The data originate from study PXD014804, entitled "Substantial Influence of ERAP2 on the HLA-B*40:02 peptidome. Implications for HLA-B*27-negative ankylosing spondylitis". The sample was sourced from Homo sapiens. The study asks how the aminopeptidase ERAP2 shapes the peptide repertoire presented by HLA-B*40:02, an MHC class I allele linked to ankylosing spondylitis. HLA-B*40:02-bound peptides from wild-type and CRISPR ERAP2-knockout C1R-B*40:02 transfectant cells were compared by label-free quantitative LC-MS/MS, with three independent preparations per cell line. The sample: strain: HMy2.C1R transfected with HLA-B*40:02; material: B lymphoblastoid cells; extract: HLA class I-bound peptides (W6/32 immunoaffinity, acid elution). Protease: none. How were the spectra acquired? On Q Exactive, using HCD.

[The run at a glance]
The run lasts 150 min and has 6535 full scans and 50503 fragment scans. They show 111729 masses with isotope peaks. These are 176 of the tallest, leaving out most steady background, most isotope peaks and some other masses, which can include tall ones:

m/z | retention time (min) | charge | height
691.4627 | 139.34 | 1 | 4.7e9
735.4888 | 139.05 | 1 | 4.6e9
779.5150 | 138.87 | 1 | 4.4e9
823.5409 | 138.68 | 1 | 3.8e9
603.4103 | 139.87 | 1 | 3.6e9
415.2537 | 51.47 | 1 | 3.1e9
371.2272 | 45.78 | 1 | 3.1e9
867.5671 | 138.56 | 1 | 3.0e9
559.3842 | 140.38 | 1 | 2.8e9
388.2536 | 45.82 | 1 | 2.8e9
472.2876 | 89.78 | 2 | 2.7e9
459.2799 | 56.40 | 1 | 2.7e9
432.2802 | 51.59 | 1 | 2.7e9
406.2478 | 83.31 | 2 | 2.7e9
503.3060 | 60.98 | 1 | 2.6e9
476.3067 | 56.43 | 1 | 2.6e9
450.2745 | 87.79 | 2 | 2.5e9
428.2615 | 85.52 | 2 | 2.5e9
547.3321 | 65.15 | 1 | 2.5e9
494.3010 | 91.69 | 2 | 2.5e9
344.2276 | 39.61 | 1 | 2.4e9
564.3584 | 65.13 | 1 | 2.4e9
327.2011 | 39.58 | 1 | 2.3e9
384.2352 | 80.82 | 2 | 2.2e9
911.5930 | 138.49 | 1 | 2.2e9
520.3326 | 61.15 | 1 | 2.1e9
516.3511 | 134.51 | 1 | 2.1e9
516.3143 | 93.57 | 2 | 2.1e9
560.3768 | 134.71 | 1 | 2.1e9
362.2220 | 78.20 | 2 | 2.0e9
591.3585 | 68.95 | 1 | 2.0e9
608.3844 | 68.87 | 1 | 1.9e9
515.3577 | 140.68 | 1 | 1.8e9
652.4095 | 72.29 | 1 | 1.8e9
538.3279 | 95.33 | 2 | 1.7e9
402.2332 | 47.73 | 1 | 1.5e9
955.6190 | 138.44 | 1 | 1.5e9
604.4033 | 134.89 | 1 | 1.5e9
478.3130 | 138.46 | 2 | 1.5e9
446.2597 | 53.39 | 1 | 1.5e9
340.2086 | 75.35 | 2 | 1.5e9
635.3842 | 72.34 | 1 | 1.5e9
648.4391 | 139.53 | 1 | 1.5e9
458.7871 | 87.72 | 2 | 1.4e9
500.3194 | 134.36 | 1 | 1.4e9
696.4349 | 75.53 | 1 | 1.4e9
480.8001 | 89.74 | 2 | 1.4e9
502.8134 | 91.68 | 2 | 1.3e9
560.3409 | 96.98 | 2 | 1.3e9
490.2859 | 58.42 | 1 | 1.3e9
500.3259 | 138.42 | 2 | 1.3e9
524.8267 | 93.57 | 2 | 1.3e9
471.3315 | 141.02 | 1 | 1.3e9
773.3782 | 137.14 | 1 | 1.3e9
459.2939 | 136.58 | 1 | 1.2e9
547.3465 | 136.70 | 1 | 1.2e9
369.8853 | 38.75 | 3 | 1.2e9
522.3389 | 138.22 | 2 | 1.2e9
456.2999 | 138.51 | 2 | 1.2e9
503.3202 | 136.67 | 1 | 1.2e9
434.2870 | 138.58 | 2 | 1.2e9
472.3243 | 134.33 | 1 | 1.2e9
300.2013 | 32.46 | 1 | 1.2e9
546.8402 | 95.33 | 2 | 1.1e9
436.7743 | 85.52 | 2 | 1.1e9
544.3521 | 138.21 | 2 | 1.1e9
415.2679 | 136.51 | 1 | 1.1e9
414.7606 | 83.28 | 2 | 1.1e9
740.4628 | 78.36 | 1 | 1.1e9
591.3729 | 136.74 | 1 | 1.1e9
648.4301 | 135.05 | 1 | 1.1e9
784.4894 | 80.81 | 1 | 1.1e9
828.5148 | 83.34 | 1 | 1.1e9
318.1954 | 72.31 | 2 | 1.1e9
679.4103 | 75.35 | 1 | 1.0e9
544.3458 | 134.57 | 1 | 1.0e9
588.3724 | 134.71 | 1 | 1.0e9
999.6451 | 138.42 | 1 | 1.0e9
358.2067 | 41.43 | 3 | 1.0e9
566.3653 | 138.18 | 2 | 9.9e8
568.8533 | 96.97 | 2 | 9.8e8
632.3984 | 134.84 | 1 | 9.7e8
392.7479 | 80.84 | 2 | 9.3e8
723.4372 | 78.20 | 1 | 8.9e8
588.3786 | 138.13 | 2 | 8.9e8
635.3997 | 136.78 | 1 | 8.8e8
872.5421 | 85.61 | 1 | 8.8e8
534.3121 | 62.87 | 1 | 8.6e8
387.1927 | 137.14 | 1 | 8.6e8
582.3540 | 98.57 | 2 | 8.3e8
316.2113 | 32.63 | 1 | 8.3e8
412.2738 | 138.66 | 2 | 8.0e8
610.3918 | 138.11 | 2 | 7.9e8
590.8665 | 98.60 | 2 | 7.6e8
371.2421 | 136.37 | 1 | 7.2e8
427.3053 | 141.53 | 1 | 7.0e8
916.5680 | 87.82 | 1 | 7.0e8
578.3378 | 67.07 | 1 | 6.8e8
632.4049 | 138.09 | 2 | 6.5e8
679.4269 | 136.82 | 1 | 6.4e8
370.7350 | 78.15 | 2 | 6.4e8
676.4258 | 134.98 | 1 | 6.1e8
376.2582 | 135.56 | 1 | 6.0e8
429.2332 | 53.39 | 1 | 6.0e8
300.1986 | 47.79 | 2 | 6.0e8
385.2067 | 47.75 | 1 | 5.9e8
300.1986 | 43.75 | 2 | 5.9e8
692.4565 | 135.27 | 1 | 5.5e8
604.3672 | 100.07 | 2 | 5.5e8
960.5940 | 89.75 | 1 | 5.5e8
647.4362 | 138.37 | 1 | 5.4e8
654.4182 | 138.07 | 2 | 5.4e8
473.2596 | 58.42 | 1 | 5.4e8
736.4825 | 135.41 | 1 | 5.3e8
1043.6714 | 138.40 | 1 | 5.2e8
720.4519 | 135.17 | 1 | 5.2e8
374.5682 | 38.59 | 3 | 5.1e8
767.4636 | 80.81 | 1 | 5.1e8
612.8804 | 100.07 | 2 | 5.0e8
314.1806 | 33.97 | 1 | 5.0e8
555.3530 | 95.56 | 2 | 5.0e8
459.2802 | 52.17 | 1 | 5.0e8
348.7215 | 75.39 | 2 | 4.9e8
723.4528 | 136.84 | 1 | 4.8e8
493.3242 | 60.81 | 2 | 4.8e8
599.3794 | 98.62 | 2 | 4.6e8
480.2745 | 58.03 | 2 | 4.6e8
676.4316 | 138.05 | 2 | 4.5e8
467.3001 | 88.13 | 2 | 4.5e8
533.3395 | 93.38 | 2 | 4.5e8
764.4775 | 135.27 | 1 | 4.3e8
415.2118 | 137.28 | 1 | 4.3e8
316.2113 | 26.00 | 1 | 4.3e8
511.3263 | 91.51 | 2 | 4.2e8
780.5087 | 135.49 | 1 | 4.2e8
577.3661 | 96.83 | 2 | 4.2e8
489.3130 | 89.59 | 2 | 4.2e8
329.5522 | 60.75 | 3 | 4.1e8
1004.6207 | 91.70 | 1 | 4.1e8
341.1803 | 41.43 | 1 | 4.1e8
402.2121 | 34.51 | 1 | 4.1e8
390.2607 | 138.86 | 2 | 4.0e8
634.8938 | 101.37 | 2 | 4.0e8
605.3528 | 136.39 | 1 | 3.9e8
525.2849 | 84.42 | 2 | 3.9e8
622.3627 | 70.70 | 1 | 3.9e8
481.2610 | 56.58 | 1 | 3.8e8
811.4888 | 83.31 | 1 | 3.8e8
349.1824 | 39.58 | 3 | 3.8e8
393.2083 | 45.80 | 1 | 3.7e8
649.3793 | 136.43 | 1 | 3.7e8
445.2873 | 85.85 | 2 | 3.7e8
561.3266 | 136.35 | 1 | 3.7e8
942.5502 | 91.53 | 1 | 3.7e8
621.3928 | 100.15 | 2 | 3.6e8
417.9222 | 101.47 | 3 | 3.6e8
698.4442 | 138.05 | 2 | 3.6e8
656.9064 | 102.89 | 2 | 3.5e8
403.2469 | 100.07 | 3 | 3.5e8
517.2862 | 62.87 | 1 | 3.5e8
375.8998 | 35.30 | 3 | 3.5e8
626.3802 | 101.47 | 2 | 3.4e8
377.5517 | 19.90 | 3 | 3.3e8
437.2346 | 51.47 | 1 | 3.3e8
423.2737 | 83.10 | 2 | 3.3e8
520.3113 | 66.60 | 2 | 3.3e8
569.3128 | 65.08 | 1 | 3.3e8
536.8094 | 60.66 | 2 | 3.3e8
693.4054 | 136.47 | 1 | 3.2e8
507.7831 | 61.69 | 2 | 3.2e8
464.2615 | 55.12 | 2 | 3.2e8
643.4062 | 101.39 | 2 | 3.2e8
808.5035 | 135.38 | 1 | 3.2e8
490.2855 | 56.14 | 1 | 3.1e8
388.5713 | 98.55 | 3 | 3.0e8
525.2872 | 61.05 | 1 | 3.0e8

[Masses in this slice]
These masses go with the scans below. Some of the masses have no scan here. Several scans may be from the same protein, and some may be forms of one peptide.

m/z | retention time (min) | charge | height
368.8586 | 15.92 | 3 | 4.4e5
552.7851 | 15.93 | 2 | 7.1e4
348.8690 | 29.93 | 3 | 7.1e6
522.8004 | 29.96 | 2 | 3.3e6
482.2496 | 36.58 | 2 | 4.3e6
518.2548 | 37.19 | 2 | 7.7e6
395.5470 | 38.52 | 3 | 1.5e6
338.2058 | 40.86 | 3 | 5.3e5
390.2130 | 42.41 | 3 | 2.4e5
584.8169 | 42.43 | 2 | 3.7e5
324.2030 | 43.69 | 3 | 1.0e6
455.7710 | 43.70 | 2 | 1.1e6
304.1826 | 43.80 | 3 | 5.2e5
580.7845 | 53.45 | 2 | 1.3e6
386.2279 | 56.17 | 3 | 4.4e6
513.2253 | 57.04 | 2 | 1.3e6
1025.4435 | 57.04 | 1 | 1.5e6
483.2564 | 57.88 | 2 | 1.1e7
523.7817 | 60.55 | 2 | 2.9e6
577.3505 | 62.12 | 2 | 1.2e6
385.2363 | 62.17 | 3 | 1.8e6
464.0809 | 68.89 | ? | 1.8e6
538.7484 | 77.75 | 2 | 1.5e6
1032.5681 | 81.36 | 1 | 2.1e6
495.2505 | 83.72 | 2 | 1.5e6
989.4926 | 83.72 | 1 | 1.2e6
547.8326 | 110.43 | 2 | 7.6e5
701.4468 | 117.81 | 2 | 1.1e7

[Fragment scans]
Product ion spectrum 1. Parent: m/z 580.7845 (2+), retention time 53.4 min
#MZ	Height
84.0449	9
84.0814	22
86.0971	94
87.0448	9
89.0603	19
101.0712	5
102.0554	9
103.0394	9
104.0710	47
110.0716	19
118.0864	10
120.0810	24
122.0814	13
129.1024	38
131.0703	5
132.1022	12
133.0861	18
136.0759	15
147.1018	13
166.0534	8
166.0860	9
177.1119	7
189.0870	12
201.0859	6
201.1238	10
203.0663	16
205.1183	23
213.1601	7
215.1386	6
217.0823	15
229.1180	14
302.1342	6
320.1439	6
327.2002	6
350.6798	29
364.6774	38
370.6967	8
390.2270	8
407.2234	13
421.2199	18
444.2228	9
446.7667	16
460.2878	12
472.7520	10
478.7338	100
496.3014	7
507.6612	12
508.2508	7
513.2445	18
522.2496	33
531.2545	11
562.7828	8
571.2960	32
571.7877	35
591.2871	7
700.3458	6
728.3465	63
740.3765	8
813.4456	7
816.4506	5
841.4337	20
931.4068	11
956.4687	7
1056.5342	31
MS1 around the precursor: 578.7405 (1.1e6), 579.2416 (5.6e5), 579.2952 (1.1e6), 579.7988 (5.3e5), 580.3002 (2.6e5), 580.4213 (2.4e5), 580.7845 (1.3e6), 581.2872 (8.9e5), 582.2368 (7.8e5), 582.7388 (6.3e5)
Peak assignments: 84.0449 is E-H2O immonium; 86.0971 is L/I immonium; 102.0554 is E immonium; 110.0716 is H immonium; 118.0864 is y1; 120.0810 is F immonium; 189.0870 is a2; 201.0859 is int EA; 201.1238 is int ID-CO; 203.0663 is int DS; 205.1183 is y2; 217.0823 is b2; 229.1180 is int ID; 302.1342 is y3-H2O; 320.1439 is y3; 364.6774 is b6++; 421.2199 is b7++; 444.2228 is b4; 472.7520 is y8++; 478.7338 is b8++; 513.2445 is b9-H2O++; 522.2496 is b9++; 571.7877 is precursor-H2O++; 591.2871 is b5; 728.3465 is b6; 841.4337 is b7; 956.4687 is b8
ID: SEARFHIDSV
Assignment confidence: 90%
Also possible: none

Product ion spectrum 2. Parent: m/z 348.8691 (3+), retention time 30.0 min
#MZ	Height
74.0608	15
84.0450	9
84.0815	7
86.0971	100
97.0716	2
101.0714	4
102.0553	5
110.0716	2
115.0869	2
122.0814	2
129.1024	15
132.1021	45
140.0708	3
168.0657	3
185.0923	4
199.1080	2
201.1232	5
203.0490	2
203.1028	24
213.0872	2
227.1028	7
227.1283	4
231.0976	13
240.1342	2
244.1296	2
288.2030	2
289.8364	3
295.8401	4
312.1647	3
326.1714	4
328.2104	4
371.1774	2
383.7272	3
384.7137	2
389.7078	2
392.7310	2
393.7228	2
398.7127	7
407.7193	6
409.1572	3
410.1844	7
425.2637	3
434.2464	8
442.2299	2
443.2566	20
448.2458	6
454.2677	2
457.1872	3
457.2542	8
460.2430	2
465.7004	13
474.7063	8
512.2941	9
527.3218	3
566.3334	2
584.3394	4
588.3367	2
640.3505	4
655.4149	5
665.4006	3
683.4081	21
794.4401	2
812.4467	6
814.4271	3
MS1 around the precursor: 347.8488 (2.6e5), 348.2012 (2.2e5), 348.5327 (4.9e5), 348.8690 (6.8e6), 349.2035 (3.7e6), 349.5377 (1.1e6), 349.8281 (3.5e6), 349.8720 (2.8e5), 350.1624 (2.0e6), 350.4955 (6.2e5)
Peak assignments: 74.0608 is a1; 84.0450 is E-H2O immonium; 84.0815 is K-NH3 immonium; 86.0971 is L/I immonium; 102.0553 is E immonium; 132.1021 is y1; 199.1080 is int PE-CO; 203.1028 is a2; 213.0872 is b2-H2O; 227.1028 is int PE; 231.0976 is b2; 326.1714 is int PEV; 398.7127 is b7-H2O++; 407.7193 is b7++; 442.2299 is b4-H2O; 448.2458 is b8-H2O++; 454.2677 is int KPEV; 457.2542 is b8++; 460.2430 is b4; 588.3367 is b5; 814.4271 is b7
ID: TEKTKPEVL
Assignment confidence: 99%
Also possible: none

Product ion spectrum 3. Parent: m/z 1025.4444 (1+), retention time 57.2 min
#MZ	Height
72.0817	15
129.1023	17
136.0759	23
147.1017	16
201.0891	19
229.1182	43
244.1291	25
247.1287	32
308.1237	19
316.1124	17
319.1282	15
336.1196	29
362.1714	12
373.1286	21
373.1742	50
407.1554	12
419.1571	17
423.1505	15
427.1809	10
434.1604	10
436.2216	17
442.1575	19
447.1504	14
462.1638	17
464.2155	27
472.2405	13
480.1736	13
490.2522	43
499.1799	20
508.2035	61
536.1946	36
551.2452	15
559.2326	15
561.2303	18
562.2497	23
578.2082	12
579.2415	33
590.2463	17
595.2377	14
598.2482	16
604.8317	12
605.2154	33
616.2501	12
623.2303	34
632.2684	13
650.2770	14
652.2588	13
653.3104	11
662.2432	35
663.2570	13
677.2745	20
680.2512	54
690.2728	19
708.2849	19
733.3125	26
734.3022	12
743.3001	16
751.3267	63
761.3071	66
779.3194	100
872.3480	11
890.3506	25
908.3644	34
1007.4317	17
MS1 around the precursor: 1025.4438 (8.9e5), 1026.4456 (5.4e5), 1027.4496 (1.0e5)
Peak assignments: 72.0817 is V immonium; 136.0759 is Y immonium; 201.0891 is b2; 229.1182 is y2-H2O; 244.1291 is int SGV; 247.1287 is y2; 308.1237 is int GYS; 316.1124 is b3; 336.1196 is int DGY; 373.1286 is b4; 373.1742 is int SGVE; 423.1505 is int DGYS; 472.2405 is y5-H2O; 490.2522 is y5; 508.2035 is a5; 536.1946 is b5; 595.2377 is a6; 605.2154 is b6-H2O; 623.2303 is b6; 652.2588 is a7; 653.3104 is y6; 662.2432 is b7-H2O; 680.2512 is b7; 751.3267 is a8; 761.3071 is b8-H2O; 779.3194 is b8; 890.3506 is b9-H2O; 908.3644 is b9; 1007.4317 is precursor-H2O
ID: AEDGYSGVEV
Assignment confidence: 99%
Also possible: none

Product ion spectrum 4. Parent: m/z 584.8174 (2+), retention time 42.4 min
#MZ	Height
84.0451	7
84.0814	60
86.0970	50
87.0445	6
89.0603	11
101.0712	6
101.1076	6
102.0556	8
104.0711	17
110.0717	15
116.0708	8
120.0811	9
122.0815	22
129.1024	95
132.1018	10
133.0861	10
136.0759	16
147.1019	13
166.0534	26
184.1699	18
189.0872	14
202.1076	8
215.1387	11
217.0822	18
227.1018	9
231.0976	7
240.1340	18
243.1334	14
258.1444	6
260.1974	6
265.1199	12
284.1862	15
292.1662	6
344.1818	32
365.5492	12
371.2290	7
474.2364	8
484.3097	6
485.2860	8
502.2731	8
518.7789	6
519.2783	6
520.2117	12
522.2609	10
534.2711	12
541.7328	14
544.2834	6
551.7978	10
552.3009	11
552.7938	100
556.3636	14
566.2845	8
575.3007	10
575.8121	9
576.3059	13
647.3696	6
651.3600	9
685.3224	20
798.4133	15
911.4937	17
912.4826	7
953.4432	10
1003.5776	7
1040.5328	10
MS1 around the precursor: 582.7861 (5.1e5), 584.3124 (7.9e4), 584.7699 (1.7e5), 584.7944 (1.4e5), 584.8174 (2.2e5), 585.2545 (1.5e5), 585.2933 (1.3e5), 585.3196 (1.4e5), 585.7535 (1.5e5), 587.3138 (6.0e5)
Peak assignments: 84.0451 is E-H2O immonium; 84.0814 is K-NH3 immonium; 86.0970 is L/I immonium; 101.1076 is a1; 102.0556 is E immonium; 136.0759 is Y immonium; 166.0534 is y1; 240.1340 is b2-H2O; 258.1444 is b2; 265.1199 is y2; 371.2290 is b3; 484.3097 is b4; 519.2783 is int ELIY; 522.2609 is y4; 575.8121 is precursor-H2O++; 576.3059 is precursor-NH3++; 647.3696 is b5; 685.3224 is y5; 798.4133 is y6; 911.4937 is y7; 1003.5776 is b8; 1040.5328 is y8
ID: KELIYKEVM(ox)
Assignment confidence: 99%
Also possible: none

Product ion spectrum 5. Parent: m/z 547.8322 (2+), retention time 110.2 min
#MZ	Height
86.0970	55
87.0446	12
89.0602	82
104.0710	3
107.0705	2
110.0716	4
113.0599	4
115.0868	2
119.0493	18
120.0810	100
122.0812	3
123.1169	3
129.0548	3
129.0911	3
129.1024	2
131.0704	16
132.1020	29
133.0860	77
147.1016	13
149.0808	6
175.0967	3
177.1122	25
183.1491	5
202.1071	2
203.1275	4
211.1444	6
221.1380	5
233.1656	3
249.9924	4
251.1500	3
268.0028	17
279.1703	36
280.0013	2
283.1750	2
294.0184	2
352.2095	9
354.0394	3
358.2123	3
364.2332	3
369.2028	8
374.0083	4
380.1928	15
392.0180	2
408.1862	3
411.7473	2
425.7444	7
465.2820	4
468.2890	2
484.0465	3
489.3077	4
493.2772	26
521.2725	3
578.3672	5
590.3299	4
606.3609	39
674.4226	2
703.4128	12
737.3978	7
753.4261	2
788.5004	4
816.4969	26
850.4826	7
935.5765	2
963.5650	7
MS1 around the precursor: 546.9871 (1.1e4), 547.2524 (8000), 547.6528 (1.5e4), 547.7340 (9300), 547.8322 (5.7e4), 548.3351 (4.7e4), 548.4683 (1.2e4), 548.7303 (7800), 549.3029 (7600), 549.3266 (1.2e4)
Peak assignments: 86.0970 is L/I immonium; 110.0716 is H immonium; 120.0810 is F immonium; 132.1020 is y1; 183.1491 is int LP-CO; 211.1444 is int LP; 251.1500 is int HL; 279.1703 is y2; 352.2095 is b6++; 358.2123 is int PLF; 364.2332 is int HLL; 380.1928 is b3; 465.2820 is a4; 489.3077 is y4; 493.2772 is b4; 578.3672 is a5; 606.3609 is b5; 703.4128 is b6; 788.5004 is a7; 816.4969 is b7; 935.5765 is a8; 963.5650 is b8
ID: IEHLLPLFL
Assignment confidence: 99%
Also possible: none

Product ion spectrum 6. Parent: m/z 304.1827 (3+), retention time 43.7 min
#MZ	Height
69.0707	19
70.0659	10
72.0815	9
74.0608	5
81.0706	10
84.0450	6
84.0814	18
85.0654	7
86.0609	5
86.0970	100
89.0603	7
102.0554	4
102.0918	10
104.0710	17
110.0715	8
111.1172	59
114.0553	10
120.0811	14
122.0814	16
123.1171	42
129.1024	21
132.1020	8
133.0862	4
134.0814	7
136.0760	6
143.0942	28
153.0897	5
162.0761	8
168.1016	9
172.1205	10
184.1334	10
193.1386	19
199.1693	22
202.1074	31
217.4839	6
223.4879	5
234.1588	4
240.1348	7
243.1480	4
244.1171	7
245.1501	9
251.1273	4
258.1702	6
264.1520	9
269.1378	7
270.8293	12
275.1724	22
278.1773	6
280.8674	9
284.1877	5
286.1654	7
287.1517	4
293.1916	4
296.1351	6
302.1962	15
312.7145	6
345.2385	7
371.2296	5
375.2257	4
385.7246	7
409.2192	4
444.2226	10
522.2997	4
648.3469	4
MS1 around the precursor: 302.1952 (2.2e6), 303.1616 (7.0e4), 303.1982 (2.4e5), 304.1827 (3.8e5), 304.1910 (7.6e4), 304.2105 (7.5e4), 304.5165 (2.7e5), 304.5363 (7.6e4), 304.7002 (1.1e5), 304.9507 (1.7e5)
Peak assignments: 74.0608 is T immonium; 84.0450 is E-H2O immonium; 84.0814 is K-NH3 immonium; 86.0970 is L/I immonium; 102.0554 is E immonium; 110.0715 is H immonium; 132.1020 is y1; 240.1348 is b2-H2O; 371.2296 is b3; 522.2997 is y5-H2O; 648.3469 is b6-H2O
ID: KEIGTHIL
Assignment confidence: 75%
Also possible: none of these 25%

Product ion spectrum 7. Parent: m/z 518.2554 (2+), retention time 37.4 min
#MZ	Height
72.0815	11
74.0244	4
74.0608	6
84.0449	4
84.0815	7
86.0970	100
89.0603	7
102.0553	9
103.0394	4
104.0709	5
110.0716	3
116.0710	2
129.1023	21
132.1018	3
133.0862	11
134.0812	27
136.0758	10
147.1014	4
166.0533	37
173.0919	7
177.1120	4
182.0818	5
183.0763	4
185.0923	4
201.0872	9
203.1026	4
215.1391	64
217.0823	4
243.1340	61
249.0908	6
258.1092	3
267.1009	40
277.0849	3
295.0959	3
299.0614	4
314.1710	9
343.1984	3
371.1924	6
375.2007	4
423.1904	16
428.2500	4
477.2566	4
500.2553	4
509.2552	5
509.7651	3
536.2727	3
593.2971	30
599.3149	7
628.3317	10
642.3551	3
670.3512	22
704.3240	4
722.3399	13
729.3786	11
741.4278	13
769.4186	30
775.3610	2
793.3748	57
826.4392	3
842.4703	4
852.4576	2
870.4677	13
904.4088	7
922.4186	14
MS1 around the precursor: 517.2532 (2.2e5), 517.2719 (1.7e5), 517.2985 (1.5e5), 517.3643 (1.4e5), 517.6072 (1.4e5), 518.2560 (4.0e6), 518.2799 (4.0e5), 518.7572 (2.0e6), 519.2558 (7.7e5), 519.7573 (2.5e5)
Peak assignments: 84.0449 is E-H2O immonium; 84.0815 is K-NH3 immonium; 86.0970 is L/I immonium; 102.0553 is E immonium; 166.0533 is y1; 173.0919 is int EA-CO; 183.0763 is int EA-H2O; 201.0872 is int EA; 215.1391 is a2; 243.1340 is b2; 258.1092 is int AEG; 277.0849 is y2-H2O; 295.0959 is y2; 314.1710 is b3; 371.1924 is int AEGL; 423.1904 is y3; 428.2500 is int EGLK; 509.2552 is precursor-H2O++; 536.2727 is y4; 593.2971 is y5; 704.3240 is y6-H2O; 722.3399 is y6; 729.3786 is y7-CH4SO; 775.3610 is y7-H2O; 793.3748 is y7; 904.4088 is y8-H2O; 922.4186 is y8
ID: IEAEGLKEM(ox)
Assignment confidence: 99%
Also possible: none

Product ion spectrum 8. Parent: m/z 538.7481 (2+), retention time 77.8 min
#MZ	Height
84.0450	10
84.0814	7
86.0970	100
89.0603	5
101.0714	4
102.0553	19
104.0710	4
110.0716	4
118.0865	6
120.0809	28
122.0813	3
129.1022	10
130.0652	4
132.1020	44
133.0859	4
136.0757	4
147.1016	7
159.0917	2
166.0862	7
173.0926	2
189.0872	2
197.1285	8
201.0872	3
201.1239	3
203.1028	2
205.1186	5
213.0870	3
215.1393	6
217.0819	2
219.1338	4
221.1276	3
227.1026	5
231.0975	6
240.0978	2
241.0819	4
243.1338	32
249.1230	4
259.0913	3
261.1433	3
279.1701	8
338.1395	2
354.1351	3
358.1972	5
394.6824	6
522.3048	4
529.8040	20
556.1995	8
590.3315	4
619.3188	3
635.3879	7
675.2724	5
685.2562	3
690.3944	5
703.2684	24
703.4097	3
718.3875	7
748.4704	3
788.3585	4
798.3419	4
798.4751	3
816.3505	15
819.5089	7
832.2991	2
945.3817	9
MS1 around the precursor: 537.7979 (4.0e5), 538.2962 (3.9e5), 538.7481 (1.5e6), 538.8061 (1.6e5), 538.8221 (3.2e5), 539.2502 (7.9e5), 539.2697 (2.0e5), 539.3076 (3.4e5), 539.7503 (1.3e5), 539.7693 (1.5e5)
Peak assignments: 84.0450 is E-H2O immonium; 86.0970 is L/I immonium; 102.0553 is E immonium; 110.0716 is H immonium; 120.0809 is F immonium; 132.1020 is y1; 189.0872 is a2; 217.0819 is b2; 243.1338 is y2-H2O; 261.1433 is y2; 354.1351 is b3; 556.1995 is b5; 675.2724 is a6; 685.2562 is b6-H2O; 703.2684 is b6; 788.3585 is a7; 798.3419 is b7-H2O; 816.3505 is b7; 945.3817 is b8
ID: SEHSDFLEL
Assignment confidence: 99%
Also possible: none

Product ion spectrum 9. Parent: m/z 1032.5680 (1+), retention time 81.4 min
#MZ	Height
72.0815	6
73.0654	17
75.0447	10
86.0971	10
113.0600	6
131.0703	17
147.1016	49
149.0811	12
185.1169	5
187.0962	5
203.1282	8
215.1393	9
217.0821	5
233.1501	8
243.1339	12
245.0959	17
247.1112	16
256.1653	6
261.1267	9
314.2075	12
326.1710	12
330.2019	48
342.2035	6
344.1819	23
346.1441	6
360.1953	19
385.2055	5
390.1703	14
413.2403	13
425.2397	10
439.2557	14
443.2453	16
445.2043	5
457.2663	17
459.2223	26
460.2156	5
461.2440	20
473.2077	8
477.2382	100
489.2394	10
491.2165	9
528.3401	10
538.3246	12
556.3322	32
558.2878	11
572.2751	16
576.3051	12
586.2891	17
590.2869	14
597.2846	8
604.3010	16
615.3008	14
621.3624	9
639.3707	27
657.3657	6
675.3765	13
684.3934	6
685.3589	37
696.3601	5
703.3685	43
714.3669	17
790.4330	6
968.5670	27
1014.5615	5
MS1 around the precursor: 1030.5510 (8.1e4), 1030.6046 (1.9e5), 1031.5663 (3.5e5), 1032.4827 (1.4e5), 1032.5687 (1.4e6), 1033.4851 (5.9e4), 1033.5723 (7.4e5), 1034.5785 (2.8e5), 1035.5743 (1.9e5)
Peak assignments: 72.0815 is V immonium; 86.0971 is L/I immonium; 215.1393 is a2; 233.1501 is y2; 243.1339 is b2; 245.0959 is int M(ox)P; 247.1112 is int VM(ox); 314.2075 is int TLV; 330.2019 is y3; 344.1819 is b3; 346.1441 is int M(ox)PT; 360.1953 is int LVM(ox); 413.2403 is y4-CH4SO; 439.2557 is b4-H2O; 457.2663 is b4; 459.2223 is y4-H2O; 461.2440 is int TLVM(ox); 477.2382 is y4; 528.3401 is a5; 538.3246 is b5-H2O; 556.3322 is b5; 576.3051 is y5; 639.3707 is b6-CH4SO; 675.3765 is a6; 685.3589 is b6-H2O; 703.3685 is b6; 790.4330 is y7; 968.5670 is precursor-CH4SO; 1014.5615 is precursor-H2O
ID: LETLVM(ox)PTL
Assignment confidence: 99%
Also possible: none

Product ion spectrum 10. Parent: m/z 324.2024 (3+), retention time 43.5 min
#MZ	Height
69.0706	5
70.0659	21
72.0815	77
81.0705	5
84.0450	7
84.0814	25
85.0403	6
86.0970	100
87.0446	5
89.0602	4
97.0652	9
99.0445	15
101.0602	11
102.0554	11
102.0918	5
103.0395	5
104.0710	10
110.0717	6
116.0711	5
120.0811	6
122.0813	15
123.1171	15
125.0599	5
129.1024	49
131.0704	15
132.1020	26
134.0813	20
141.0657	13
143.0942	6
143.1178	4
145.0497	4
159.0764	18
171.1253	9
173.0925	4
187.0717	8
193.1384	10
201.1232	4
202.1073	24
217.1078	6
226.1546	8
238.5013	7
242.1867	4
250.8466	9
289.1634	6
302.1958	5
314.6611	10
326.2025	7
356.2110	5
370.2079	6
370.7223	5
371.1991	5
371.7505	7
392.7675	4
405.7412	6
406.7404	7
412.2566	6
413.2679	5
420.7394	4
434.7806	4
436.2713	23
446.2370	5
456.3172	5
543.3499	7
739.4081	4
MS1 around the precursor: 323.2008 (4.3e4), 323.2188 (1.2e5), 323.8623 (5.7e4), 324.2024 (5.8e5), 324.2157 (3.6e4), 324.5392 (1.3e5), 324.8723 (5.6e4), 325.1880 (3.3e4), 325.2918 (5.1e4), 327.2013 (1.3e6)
Peak assignments: 70.0659 is P immonium; 72.0815 is V immonium; 84.0450 is E-H2O immonium; 84.0814 is K-NH3 immonium; 86.0970 is L/I immonium; 102.0554 is E immonium; 132.1020 is y1; 159.0764 is a2; 187.0717 is b2; 370.7223 is b7++; 392.7675 is y7++; 412.2566 is int SPKV; 456.3172 is y4; 543.3499 is y5
ID: GELKSPKVL
Assignment confidence: 99%
Also possible: none

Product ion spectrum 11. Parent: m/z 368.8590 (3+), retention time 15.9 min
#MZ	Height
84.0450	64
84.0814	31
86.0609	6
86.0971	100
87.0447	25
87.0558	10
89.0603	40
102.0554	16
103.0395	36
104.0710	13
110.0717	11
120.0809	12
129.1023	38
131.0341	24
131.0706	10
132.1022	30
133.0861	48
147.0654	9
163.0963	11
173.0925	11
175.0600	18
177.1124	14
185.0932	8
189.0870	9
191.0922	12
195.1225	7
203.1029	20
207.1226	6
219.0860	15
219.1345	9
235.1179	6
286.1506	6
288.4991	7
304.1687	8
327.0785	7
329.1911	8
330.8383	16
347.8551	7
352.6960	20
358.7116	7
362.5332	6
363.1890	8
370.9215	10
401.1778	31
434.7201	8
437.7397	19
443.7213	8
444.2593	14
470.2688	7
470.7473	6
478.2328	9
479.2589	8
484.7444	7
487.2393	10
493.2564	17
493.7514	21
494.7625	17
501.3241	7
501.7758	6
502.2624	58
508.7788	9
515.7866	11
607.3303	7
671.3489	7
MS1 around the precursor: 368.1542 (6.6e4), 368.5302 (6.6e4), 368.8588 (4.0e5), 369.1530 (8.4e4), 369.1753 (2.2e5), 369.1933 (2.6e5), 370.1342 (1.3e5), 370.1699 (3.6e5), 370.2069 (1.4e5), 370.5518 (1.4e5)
Peak assignments: 84.0450 is E-H2O immonium; 84.0814 is K-NH3 immonium; 86.0971 is L/I immonium; 87.0558 is N immonium; 102.0554 is E immonium; 132.1022 is y1; 203.1029 is a2; 219.1345 is y2; 363.1890 is precursor-NH3+++; 434.7201 is b7-H2O++; 437.7397 is y7++; 443.7213 is b7++; 478.2328 is b8-H2O++; 487.2393 is b8++; 493.2564 is y8-H2O++; 493.7514 is y8-NH3++; 502.2624 is y8++
ID: TEREQKNSL
Assignment confidence: 98%
Also possible: none

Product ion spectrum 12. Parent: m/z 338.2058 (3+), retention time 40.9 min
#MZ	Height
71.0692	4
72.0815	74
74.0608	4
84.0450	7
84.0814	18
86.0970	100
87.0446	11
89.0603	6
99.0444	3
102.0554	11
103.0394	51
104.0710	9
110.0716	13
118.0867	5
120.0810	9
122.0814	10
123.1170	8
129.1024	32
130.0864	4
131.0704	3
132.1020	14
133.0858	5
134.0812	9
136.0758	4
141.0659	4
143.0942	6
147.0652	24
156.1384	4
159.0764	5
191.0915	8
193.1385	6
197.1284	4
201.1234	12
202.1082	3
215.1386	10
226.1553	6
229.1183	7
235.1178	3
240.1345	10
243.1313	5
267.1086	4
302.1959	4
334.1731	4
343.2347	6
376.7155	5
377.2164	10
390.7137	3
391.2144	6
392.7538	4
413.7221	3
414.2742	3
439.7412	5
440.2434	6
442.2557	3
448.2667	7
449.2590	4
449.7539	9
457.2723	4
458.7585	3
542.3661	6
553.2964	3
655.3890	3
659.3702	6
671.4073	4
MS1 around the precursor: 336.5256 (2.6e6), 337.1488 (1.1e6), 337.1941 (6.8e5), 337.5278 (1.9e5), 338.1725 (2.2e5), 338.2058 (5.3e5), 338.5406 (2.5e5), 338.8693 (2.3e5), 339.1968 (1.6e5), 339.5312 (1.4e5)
Peak assignments: 72.0815 is V immonium; 84.0450 is E-H2O immonium; 84.0814 is K-NH3 immonium; 86.0970 is L/I immonium; 102.0554 is E immonium; 118.0867 is y1; 201.1234 is a2; 229.1183 is b2; 343.2347 is y3; 392.7538 is y7++; 414.2742 is y4; 448.2667 is b8++; 457.2723 is y8++; 542.3661 is y5; 671.4073 is y6
ID: VEIEKAPKV
Assignment confidence: 95%
Also possible: none

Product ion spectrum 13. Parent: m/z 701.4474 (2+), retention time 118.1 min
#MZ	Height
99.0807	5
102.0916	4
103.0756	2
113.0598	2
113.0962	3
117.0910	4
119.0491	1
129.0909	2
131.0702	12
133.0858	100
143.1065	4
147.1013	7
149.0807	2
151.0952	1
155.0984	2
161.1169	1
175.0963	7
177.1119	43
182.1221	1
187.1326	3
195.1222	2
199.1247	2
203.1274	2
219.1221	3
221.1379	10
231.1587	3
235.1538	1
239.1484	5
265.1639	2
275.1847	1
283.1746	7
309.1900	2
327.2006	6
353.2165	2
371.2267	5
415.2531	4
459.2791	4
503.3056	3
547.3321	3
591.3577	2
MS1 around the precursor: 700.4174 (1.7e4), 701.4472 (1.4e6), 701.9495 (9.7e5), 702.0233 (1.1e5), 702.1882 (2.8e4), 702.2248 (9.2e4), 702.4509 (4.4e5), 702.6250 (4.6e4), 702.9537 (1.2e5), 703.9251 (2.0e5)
Peak assignments: no ion series assigned
ID: unknown

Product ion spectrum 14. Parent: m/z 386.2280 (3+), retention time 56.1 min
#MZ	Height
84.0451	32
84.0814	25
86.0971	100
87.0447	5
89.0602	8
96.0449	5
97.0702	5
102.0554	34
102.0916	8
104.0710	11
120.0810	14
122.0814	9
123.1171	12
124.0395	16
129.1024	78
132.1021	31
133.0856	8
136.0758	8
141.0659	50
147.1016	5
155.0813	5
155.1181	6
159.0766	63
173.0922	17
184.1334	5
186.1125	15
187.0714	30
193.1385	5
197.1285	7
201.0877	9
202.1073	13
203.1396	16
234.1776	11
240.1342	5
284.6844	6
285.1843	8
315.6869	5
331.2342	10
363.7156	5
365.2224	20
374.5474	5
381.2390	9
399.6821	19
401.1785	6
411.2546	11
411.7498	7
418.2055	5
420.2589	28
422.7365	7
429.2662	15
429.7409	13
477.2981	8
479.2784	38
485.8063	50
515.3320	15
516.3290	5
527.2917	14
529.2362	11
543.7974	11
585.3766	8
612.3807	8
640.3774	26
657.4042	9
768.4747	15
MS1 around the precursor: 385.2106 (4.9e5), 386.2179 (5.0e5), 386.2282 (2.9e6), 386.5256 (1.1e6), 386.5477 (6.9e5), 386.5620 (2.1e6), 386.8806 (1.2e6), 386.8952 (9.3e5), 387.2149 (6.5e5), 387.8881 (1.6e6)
Peak assignments: 84.0451 is E-H2O immonium; 84.0814 is K-NH3 immonium; 86.0971 is L/I immonium; 102.0554 is E immonium; 132.1021 is y1; 159.0766 is a2; 187.0714 is b2; 203.1396 is y2; 331.2342 is y3; 420.2589 is y7-H2O++; 429.2662 is y7++; 477.2981 is y8-NH3++; 485.8063 is y8++; 527.2917 is int LREQ
ID: GELREQLKAL
Assignment confidence: 99%
Also possible: none

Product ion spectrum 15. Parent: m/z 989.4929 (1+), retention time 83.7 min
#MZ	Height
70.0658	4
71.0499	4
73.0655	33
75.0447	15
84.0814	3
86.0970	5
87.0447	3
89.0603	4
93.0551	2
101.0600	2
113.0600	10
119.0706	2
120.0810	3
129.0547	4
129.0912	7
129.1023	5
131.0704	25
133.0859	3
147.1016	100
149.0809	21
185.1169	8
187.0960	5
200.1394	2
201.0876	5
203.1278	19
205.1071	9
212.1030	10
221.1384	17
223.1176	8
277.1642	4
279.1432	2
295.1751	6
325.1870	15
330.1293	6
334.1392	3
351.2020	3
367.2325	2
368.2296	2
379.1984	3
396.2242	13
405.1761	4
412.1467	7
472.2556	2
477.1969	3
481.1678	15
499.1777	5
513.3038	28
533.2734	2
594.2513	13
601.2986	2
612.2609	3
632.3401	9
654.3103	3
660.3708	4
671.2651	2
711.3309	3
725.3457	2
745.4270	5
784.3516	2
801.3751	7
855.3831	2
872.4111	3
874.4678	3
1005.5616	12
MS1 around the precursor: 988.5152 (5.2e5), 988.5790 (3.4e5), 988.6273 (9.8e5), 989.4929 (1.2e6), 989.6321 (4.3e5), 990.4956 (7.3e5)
Peak assignments: 70.0658 is P immonium; 86.0970 is L/I immonium; 120.0810 is F immonium; 201.0876 is b2; 330.1293 is b3; 477.1969 is b4; 513.3038 is y5; 660.3708 is y6; 671.2651 is b6-NH3; 784.3516 is b7-NH3; 801.3751 is b7; 855.3831 is b8-NH3; 872.4111 is b8
ID: AEEFPNLAV
Assignment confidence: 90%
Also possible: none

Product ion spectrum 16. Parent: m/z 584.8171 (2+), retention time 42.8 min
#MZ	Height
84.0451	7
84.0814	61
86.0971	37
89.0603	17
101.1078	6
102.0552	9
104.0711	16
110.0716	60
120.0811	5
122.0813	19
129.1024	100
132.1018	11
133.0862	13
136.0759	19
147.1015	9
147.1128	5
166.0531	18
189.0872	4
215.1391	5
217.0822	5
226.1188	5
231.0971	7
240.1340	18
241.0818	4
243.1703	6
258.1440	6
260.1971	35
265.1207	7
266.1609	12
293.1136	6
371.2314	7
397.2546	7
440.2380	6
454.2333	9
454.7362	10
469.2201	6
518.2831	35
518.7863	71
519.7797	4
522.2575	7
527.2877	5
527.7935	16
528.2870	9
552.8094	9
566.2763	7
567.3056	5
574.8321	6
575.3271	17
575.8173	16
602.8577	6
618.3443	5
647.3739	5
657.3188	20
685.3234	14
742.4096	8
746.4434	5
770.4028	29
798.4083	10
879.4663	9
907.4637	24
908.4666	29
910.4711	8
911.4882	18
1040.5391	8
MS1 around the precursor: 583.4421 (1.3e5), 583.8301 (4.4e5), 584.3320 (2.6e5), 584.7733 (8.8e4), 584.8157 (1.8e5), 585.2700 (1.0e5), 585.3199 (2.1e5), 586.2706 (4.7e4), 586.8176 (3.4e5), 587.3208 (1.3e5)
The same precursor as scan 4 and at about the same time. Recurring here: scan 4's b5, y1, y2, y4, y5, y6, y7 and y8.
Peak assignments: 84.0451 is E-H2O immonium; 84.0814 is K-NH3 immonium; 86.0971 is L/I immonium; 101.1078 is a1; 102.0552 is E immonium; 136.0759 is Y immonium; 166.0531 is y1; 240.1340 is b2-H2O; 258.1440 is b2; 265.1207 is y2; 371.2314 is b3; 522.2575 is y4; 575.8173 is precursor-H2O++; 647.3739 is b5; 685.3234 is y5; 798.4083 is y6; 911.4882 is y7; 1040.5391 is y8
ID: KELIYKEVM(ox)
Assignment confidence: 99%
Also possible: none

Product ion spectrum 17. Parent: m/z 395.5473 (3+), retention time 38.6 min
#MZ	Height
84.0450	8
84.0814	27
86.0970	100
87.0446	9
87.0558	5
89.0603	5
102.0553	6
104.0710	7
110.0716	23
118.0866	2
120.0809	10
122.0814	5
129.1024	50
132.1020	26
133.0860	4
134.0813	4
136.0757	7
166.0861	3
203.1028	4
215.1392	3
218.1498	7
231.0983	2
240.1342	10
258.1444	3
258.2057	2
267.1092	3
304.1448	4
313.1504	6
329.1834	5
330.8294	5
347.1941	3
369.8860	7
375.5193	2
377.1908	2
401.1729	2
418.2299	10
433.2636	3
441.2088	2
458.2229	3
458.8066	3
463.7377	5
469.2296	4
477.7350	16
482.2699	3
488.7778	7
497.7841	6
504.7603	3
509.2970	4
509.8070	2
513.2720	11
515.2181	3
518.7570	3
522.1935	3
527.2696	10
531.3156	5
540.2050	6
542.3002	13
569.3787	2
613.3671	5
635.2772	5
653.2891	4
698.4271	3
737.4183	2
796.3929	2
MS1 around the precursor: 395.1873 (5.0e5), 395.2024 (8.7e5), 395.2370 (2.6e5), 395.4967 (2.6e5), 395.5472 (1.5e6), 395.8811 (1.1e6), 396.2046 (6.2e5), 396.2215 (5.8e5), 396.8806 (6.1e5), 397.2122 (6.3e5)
Peak assignments: 84.0450 is E-H2O immonium; 84.0814 is K-NH3 immonium; 86.0970 is L/I immonium; 87.0558 is N immonium; 102.0553 is E immonium; 132.1020 is y1; 240.1342 is b2-H2O; 258.1444 is b2; 329.1834 is b3; 458.2229 is b4; 477.7350 is b8++; 482.2699 is int PREV; 518.7570 is b9-NH3++; 527.2696 is b9++; 613.3671 is y5
ID: KEAENPREVL
Assignment confidence: 99%
Also possible: none

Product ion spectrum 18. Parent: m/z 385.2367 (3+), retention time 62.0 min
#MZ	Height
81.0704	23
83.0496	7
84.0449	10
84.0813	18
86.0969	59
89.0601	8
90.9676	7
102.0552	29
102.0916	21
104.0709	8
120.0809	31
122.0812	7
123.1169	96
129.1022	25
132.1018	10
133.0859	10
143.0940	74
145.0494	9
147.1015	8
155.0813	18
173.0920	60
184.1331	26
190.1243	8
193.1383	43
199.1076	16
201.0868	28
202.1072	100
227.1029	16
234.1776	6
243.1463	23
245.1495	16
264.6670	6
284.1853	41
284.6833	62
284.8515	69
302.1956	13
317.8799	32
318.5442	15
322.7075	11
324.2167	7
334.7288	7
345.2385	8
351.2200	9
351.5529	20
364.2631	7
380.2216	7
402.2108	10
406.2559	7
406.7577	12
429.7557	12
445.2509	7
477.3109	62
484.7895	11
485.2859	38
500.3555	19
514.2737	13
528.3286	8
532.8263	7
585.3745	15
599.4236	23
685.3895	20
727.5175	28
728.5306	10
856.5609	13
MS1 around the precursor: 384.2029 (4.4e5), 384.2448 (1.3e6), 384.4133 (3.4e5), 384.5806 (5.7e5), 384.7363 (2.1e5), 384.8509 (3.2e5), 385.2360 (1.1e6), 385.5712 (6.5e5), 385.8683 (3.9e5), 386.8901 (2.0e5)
Peak assignments: 84.0449 is E-H2O immonium; 84.0813 is K-NH3 immonium; 86.0969 is L/I immonium; 102.0552 is E immonium; 132.1018 is y1; 173.0920 is a2; 201.0868 is b2; 318.5442 is y8+++; 364.2631 is y6++; 477.3109 is y8++; 500.3555 is y4; 532.8263 is y9-H2O++; 599.4236 is y5; 727.5175 is y6; 856.5609 is y7
ID: AEPEKVLRVL
Assignment confidence: 99%
Also possible: none

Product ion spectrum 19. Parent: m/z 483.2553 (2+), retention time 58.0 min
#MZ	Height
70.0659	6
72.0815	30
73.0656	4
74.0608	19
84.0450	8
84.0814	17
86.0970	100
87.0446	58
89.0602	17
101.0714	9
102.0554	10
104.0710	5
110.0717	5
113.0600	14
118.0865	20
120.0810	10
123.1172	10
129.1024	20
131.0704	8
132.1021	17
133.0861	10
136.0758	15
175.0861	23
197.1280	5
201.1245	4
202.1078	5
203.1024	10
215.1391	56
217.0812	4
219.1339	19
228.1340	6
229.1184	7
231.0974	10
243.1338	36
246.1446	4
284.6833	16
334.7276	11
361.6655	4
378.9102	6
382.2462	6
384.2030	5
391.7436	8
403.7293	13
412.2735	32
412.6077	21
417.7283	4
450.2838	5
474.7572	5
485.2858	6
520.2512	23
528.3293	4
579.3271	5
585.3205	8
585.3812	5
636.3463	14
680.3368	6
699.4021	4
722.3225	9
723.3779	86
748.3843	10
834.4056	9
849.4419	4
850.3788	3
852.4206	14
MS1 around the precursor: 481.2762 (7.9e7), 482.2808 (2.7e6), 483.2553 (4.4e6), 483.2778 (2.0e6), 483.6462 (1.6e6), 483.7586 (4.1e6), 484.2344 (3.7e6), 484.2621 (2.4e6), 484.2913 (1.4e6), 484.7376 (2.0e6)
Peak assignments: 84.0450 is E-H2O immonium; 86.0970 is L/I immonium; 102.0554 is E immonium; 120.0810 is F immonium; 132.1021 is y1; 201.1245 is y2-H2O; 215.1391 is a2; 219.1339 is y2; 243.1338 is b2; 579.3271 is y5; 636.3463 is y6; 723.3779 is y7; 834.4056 is b8; 852.4206 is y8
ID: LESGGFRSL
Assignment confidence: 70%
Also possible: IESGQRYL 30%

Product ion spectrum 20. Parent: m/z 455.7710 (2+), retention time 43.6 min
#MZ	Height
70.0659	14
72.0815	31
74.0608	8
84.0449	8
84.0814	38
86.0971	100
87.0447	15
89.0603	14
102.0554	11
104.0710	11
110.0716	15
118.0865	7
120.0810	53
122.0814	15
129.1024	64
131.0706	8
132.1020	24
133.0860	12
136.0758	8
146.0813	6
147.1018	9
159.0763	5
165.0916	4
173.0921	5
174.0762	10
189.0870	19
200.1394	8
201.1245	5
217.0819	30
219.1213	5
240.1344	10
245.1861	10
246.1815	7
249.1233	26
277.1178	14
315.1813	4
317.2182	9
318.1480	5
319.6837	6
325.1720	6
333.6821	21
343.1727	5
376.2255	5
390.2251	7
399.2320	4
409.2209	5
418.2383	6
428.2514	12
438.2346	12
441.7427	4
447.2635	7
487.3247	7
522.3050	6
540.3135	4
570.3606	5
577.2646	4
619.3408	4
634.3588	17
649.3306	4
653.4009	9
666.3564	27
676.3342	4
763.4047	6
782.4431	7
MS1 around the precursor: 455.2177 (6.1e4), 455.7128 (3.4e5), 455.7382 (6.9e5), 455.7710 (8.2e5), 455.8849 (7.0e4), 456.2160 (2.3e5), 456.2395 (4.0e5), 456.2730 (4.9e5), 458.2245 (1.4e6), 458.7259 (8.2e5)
Peak assignments: 74.0608 is T immonium; 84.0449 is E-H2O immonium; 84.0814 is K-NH3 immonium; 86.0971 is L/I immonium; 102.0554 is E immonium; 110.0716 is H immonium; 132.1020 is y1; 240.1344 is b2-H2O; 245.1861 is y2; 325.1720 is b6-NH3++; 333.6821 is b6++; 390.2251 is b7++; 409.2209 is int IGTH; 428.2514 is b4; 447.2635 is precursor-NH3++; 522.3050 is y5-H2O; 540.3135 is y5; 649.3306 is b6-NH3; 653.4009 is y6; 666.3564 is b6; 782.4431 is y7
ID: KEIGTHIL
Assignment confidence: 95%
Also possible: none

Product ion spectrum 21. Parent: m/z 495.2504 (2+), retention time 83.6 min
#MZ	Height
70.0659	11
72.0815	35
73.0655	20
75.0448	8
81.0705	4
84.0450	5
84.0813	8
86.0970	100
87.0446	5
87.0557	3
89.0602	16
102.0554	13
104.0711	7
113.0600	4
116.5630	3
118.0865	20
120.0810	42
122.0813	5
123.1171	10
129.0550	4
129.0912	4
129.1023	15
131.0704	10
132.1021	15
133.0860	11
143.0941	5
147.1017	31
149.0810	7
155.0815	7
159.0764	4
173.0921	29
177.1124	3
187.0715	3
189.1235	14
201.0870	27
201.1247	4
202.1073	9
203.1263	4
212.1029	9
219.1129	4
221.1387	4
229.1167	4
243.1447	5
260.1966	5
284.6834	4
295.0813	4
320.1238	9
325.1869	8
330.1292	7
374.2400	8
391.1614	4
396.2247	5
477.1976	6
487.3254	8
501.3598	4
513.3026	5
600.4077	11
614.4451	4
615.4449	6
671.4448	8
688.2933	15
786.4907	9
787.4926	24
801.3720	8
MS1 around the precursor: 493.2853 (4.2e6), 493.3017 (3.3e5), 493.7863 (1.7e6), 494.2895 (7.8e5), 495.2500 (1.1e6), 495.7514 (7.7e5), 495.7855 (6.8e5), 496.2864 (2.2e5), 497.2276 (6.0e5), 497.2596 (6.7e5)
Same neutral mass as scan 15, in a different charge state and at about the same time. The peaks in common include that scan's b2, b3, b4, b7 and y5.
Peak assignments: 70.0659 is P immonium; 72.0815 is V immonium; 84.0450 is E-H2O immonium; 86.0970 is L/I immonium; 87.0557 is N immonium; 102.0554 is E immonium; 118.0865 is y1; 120.0810 is F immonium; 173.0921 is a2; 189.1235 is y2; 201.0870 is b2; 212.1029 is int PN; 325.1869 is int PNL; 330.1292 is b3; 396.2247 is int PNLA; 477.1976 is b4; 513.3026 is y5; 688.2933 is b6; 801.3720 is b7
ID: AEEFPNLAV
Assignment confidence: 99%
Also possible: none

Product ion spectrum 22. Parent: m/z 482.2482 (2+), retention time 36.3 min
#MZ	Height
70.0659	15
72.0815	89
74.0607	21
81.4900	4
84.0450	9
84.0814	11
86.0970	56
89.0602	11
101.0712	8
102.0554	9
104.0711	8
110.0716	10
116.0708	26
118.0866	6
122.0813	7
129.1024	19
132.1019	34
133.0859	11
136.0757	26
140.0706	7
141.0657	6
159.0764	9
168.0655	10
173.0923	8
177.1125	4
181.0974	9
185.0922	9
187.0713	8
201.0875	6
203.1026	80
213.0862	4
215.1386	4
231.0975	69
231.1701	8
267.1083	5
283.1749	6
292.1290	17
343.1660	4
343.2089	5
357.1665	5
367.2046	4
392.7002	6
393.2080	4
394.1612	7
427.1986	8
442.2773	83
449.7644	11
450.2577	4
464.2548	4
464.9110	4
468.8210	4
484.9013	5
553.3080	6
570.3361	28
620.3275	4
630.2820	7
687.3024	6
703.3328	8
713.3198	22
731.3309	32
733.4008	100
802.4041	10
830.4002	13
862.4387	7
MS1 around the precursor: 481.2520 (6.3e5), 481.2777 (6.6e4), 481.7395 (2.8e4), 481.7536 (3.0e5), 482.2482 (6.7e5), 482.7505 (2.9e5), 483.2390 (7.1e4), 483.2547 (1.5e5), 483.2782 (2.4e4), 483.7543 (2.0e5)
Peak assignments: 70.0659 is P immonium; 72.0815 is V immonium; 74.0607 is a1; 84.0450 is E-H2O immonium; 101.0712 is Q immonium; 102.0554 is E immonium; 118.0866 is y1; 136.0757 is Y immonium; 203.1026 is a2; 213.0862 is b2-H2O; 231.0975 is b2; 292.1290 is int YQ; 367.2046 is y6++; 394.1612 is b3; 442.2773 is y4; 553.3080 is y5-NH3; 570.3361 is y5; 733.4008 is y6; 862.4387 is y7
ID: TEYQPRAV
Assignment confidence: 99%
Also possible: none

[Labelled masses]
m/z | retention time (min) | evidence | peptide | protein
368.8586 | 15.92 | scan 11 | TEREQKNSL | BICD2
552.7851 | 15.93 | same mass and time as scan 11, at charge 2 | TEREQKNSL | BICD2
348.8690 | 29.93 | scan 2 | TEKTKPEVL | FILIP1
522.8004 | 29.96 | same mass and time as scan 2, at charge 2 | TEKTKPEVL | FILIP1
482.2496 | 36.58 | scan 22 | TEYQPRAV | ASXL1
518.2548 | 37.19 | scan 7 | IEAEGLKEM(ox) | ASXL1
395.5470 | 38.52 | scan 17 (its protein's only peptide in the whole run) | KEAENPREVL | SF3A1 (rests on one peptide)
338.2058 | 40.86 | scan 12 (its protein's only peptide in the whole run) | VEIEKAPKV | NDUFS1 (rests on one peptide)
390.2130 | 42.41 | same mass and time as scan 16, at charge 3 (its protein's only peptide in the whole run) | KELIYKEVM(ox) | MAPK8 (or a close relative) (rests on one peptide)
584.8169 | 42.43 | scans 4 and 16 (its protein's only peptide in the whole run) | KELIYKEVM(ox) | MAPK8 (or a close relative) (rests on one peptide)
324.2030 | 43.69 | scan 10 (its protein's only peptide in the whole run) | GELKSPKVL | FBXW7 (rests on one peptide)
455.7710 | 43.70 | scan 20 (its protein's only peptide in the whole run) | KEIGTHIL | TRAPPC13 (rests on one peptide)
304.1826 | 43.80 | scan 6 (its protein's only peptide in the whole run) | KEIGTHIL (uncertain) | TRAPPC13, if the peptide is right (rests on one peptide)
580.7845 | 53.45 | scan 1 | SEARFHIDSV | LAIR2
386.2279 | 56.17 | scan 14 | GELREQLKAL | BICD2
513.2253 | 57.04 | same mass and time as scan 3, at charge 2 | AEDGYSGVEV | RPS3
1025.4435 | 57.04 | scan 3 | AEDGYSGVEV | RPS3
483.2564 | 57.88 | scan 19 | LESGGFRSL (uncertain) | PYCR2 (or a close relative), if the peptide is right
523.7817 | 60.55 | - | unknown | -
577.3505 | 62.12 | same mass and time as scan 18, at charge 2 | AEPEKVLRVL | FILIP1
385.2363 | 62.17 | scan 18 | AEPEKVLRVL | FILIP1
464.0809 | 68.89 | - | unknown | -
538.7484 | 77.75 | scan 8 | SEHSDFLEL | LAIR2
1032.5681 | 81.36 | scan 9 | LETLVM(ox)PTL | PPP2R1B
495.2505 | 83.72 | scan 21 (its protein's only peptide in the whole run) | AEEFPNLAV | SECISBP2 (rests on one peptide)
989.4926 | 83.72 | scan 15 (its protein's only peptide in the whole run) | AEEFPNLAV | SECISBP2 (rests on one peptide)
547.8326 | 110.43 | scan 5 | IEHLLPLFL | PPP2R1B (or a close relative)
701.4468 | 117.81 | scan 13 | unknown | -

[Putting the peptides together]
- Scans 1 and 8: 2 peptides of Leukocyte-associated immunoglobulin-like receptor 2 (LAIR2, Q6ISS4). These scans cover residues 82-91 and 110-118 of its 152 residues.
- Scans 2 and 18: 2 peptides of Filamin-A-interacting protein 1 (FILIP1, Q7Z7B0). These scans cover residues 103-111 and 118-127 of its 1213 residues.
- Scans 5 and 9: 2 peptides of Serine/threonine-protein phosphatase 2A 65 kDa regulatory subunit A beta isoform (PPP2R1B, P30154). These scans cover residues 252-260 and 374-382 of its 601 residues. 1 of the peptides could also come from a close relative.
- Scans 7 and 22: 2 peptides of Polycomb group protein ASXL1 (ASXL1, Q8IXJ9). These scans cover residues 38-46 and 1085-1092 of its 1541 residues.
- Scans 11 and 14: 2 peptides of Protein bicaudal D homolog 2 (BICD2, Q8TD16). These scans cover residues 249-257 and 447-456 of its 824 residues.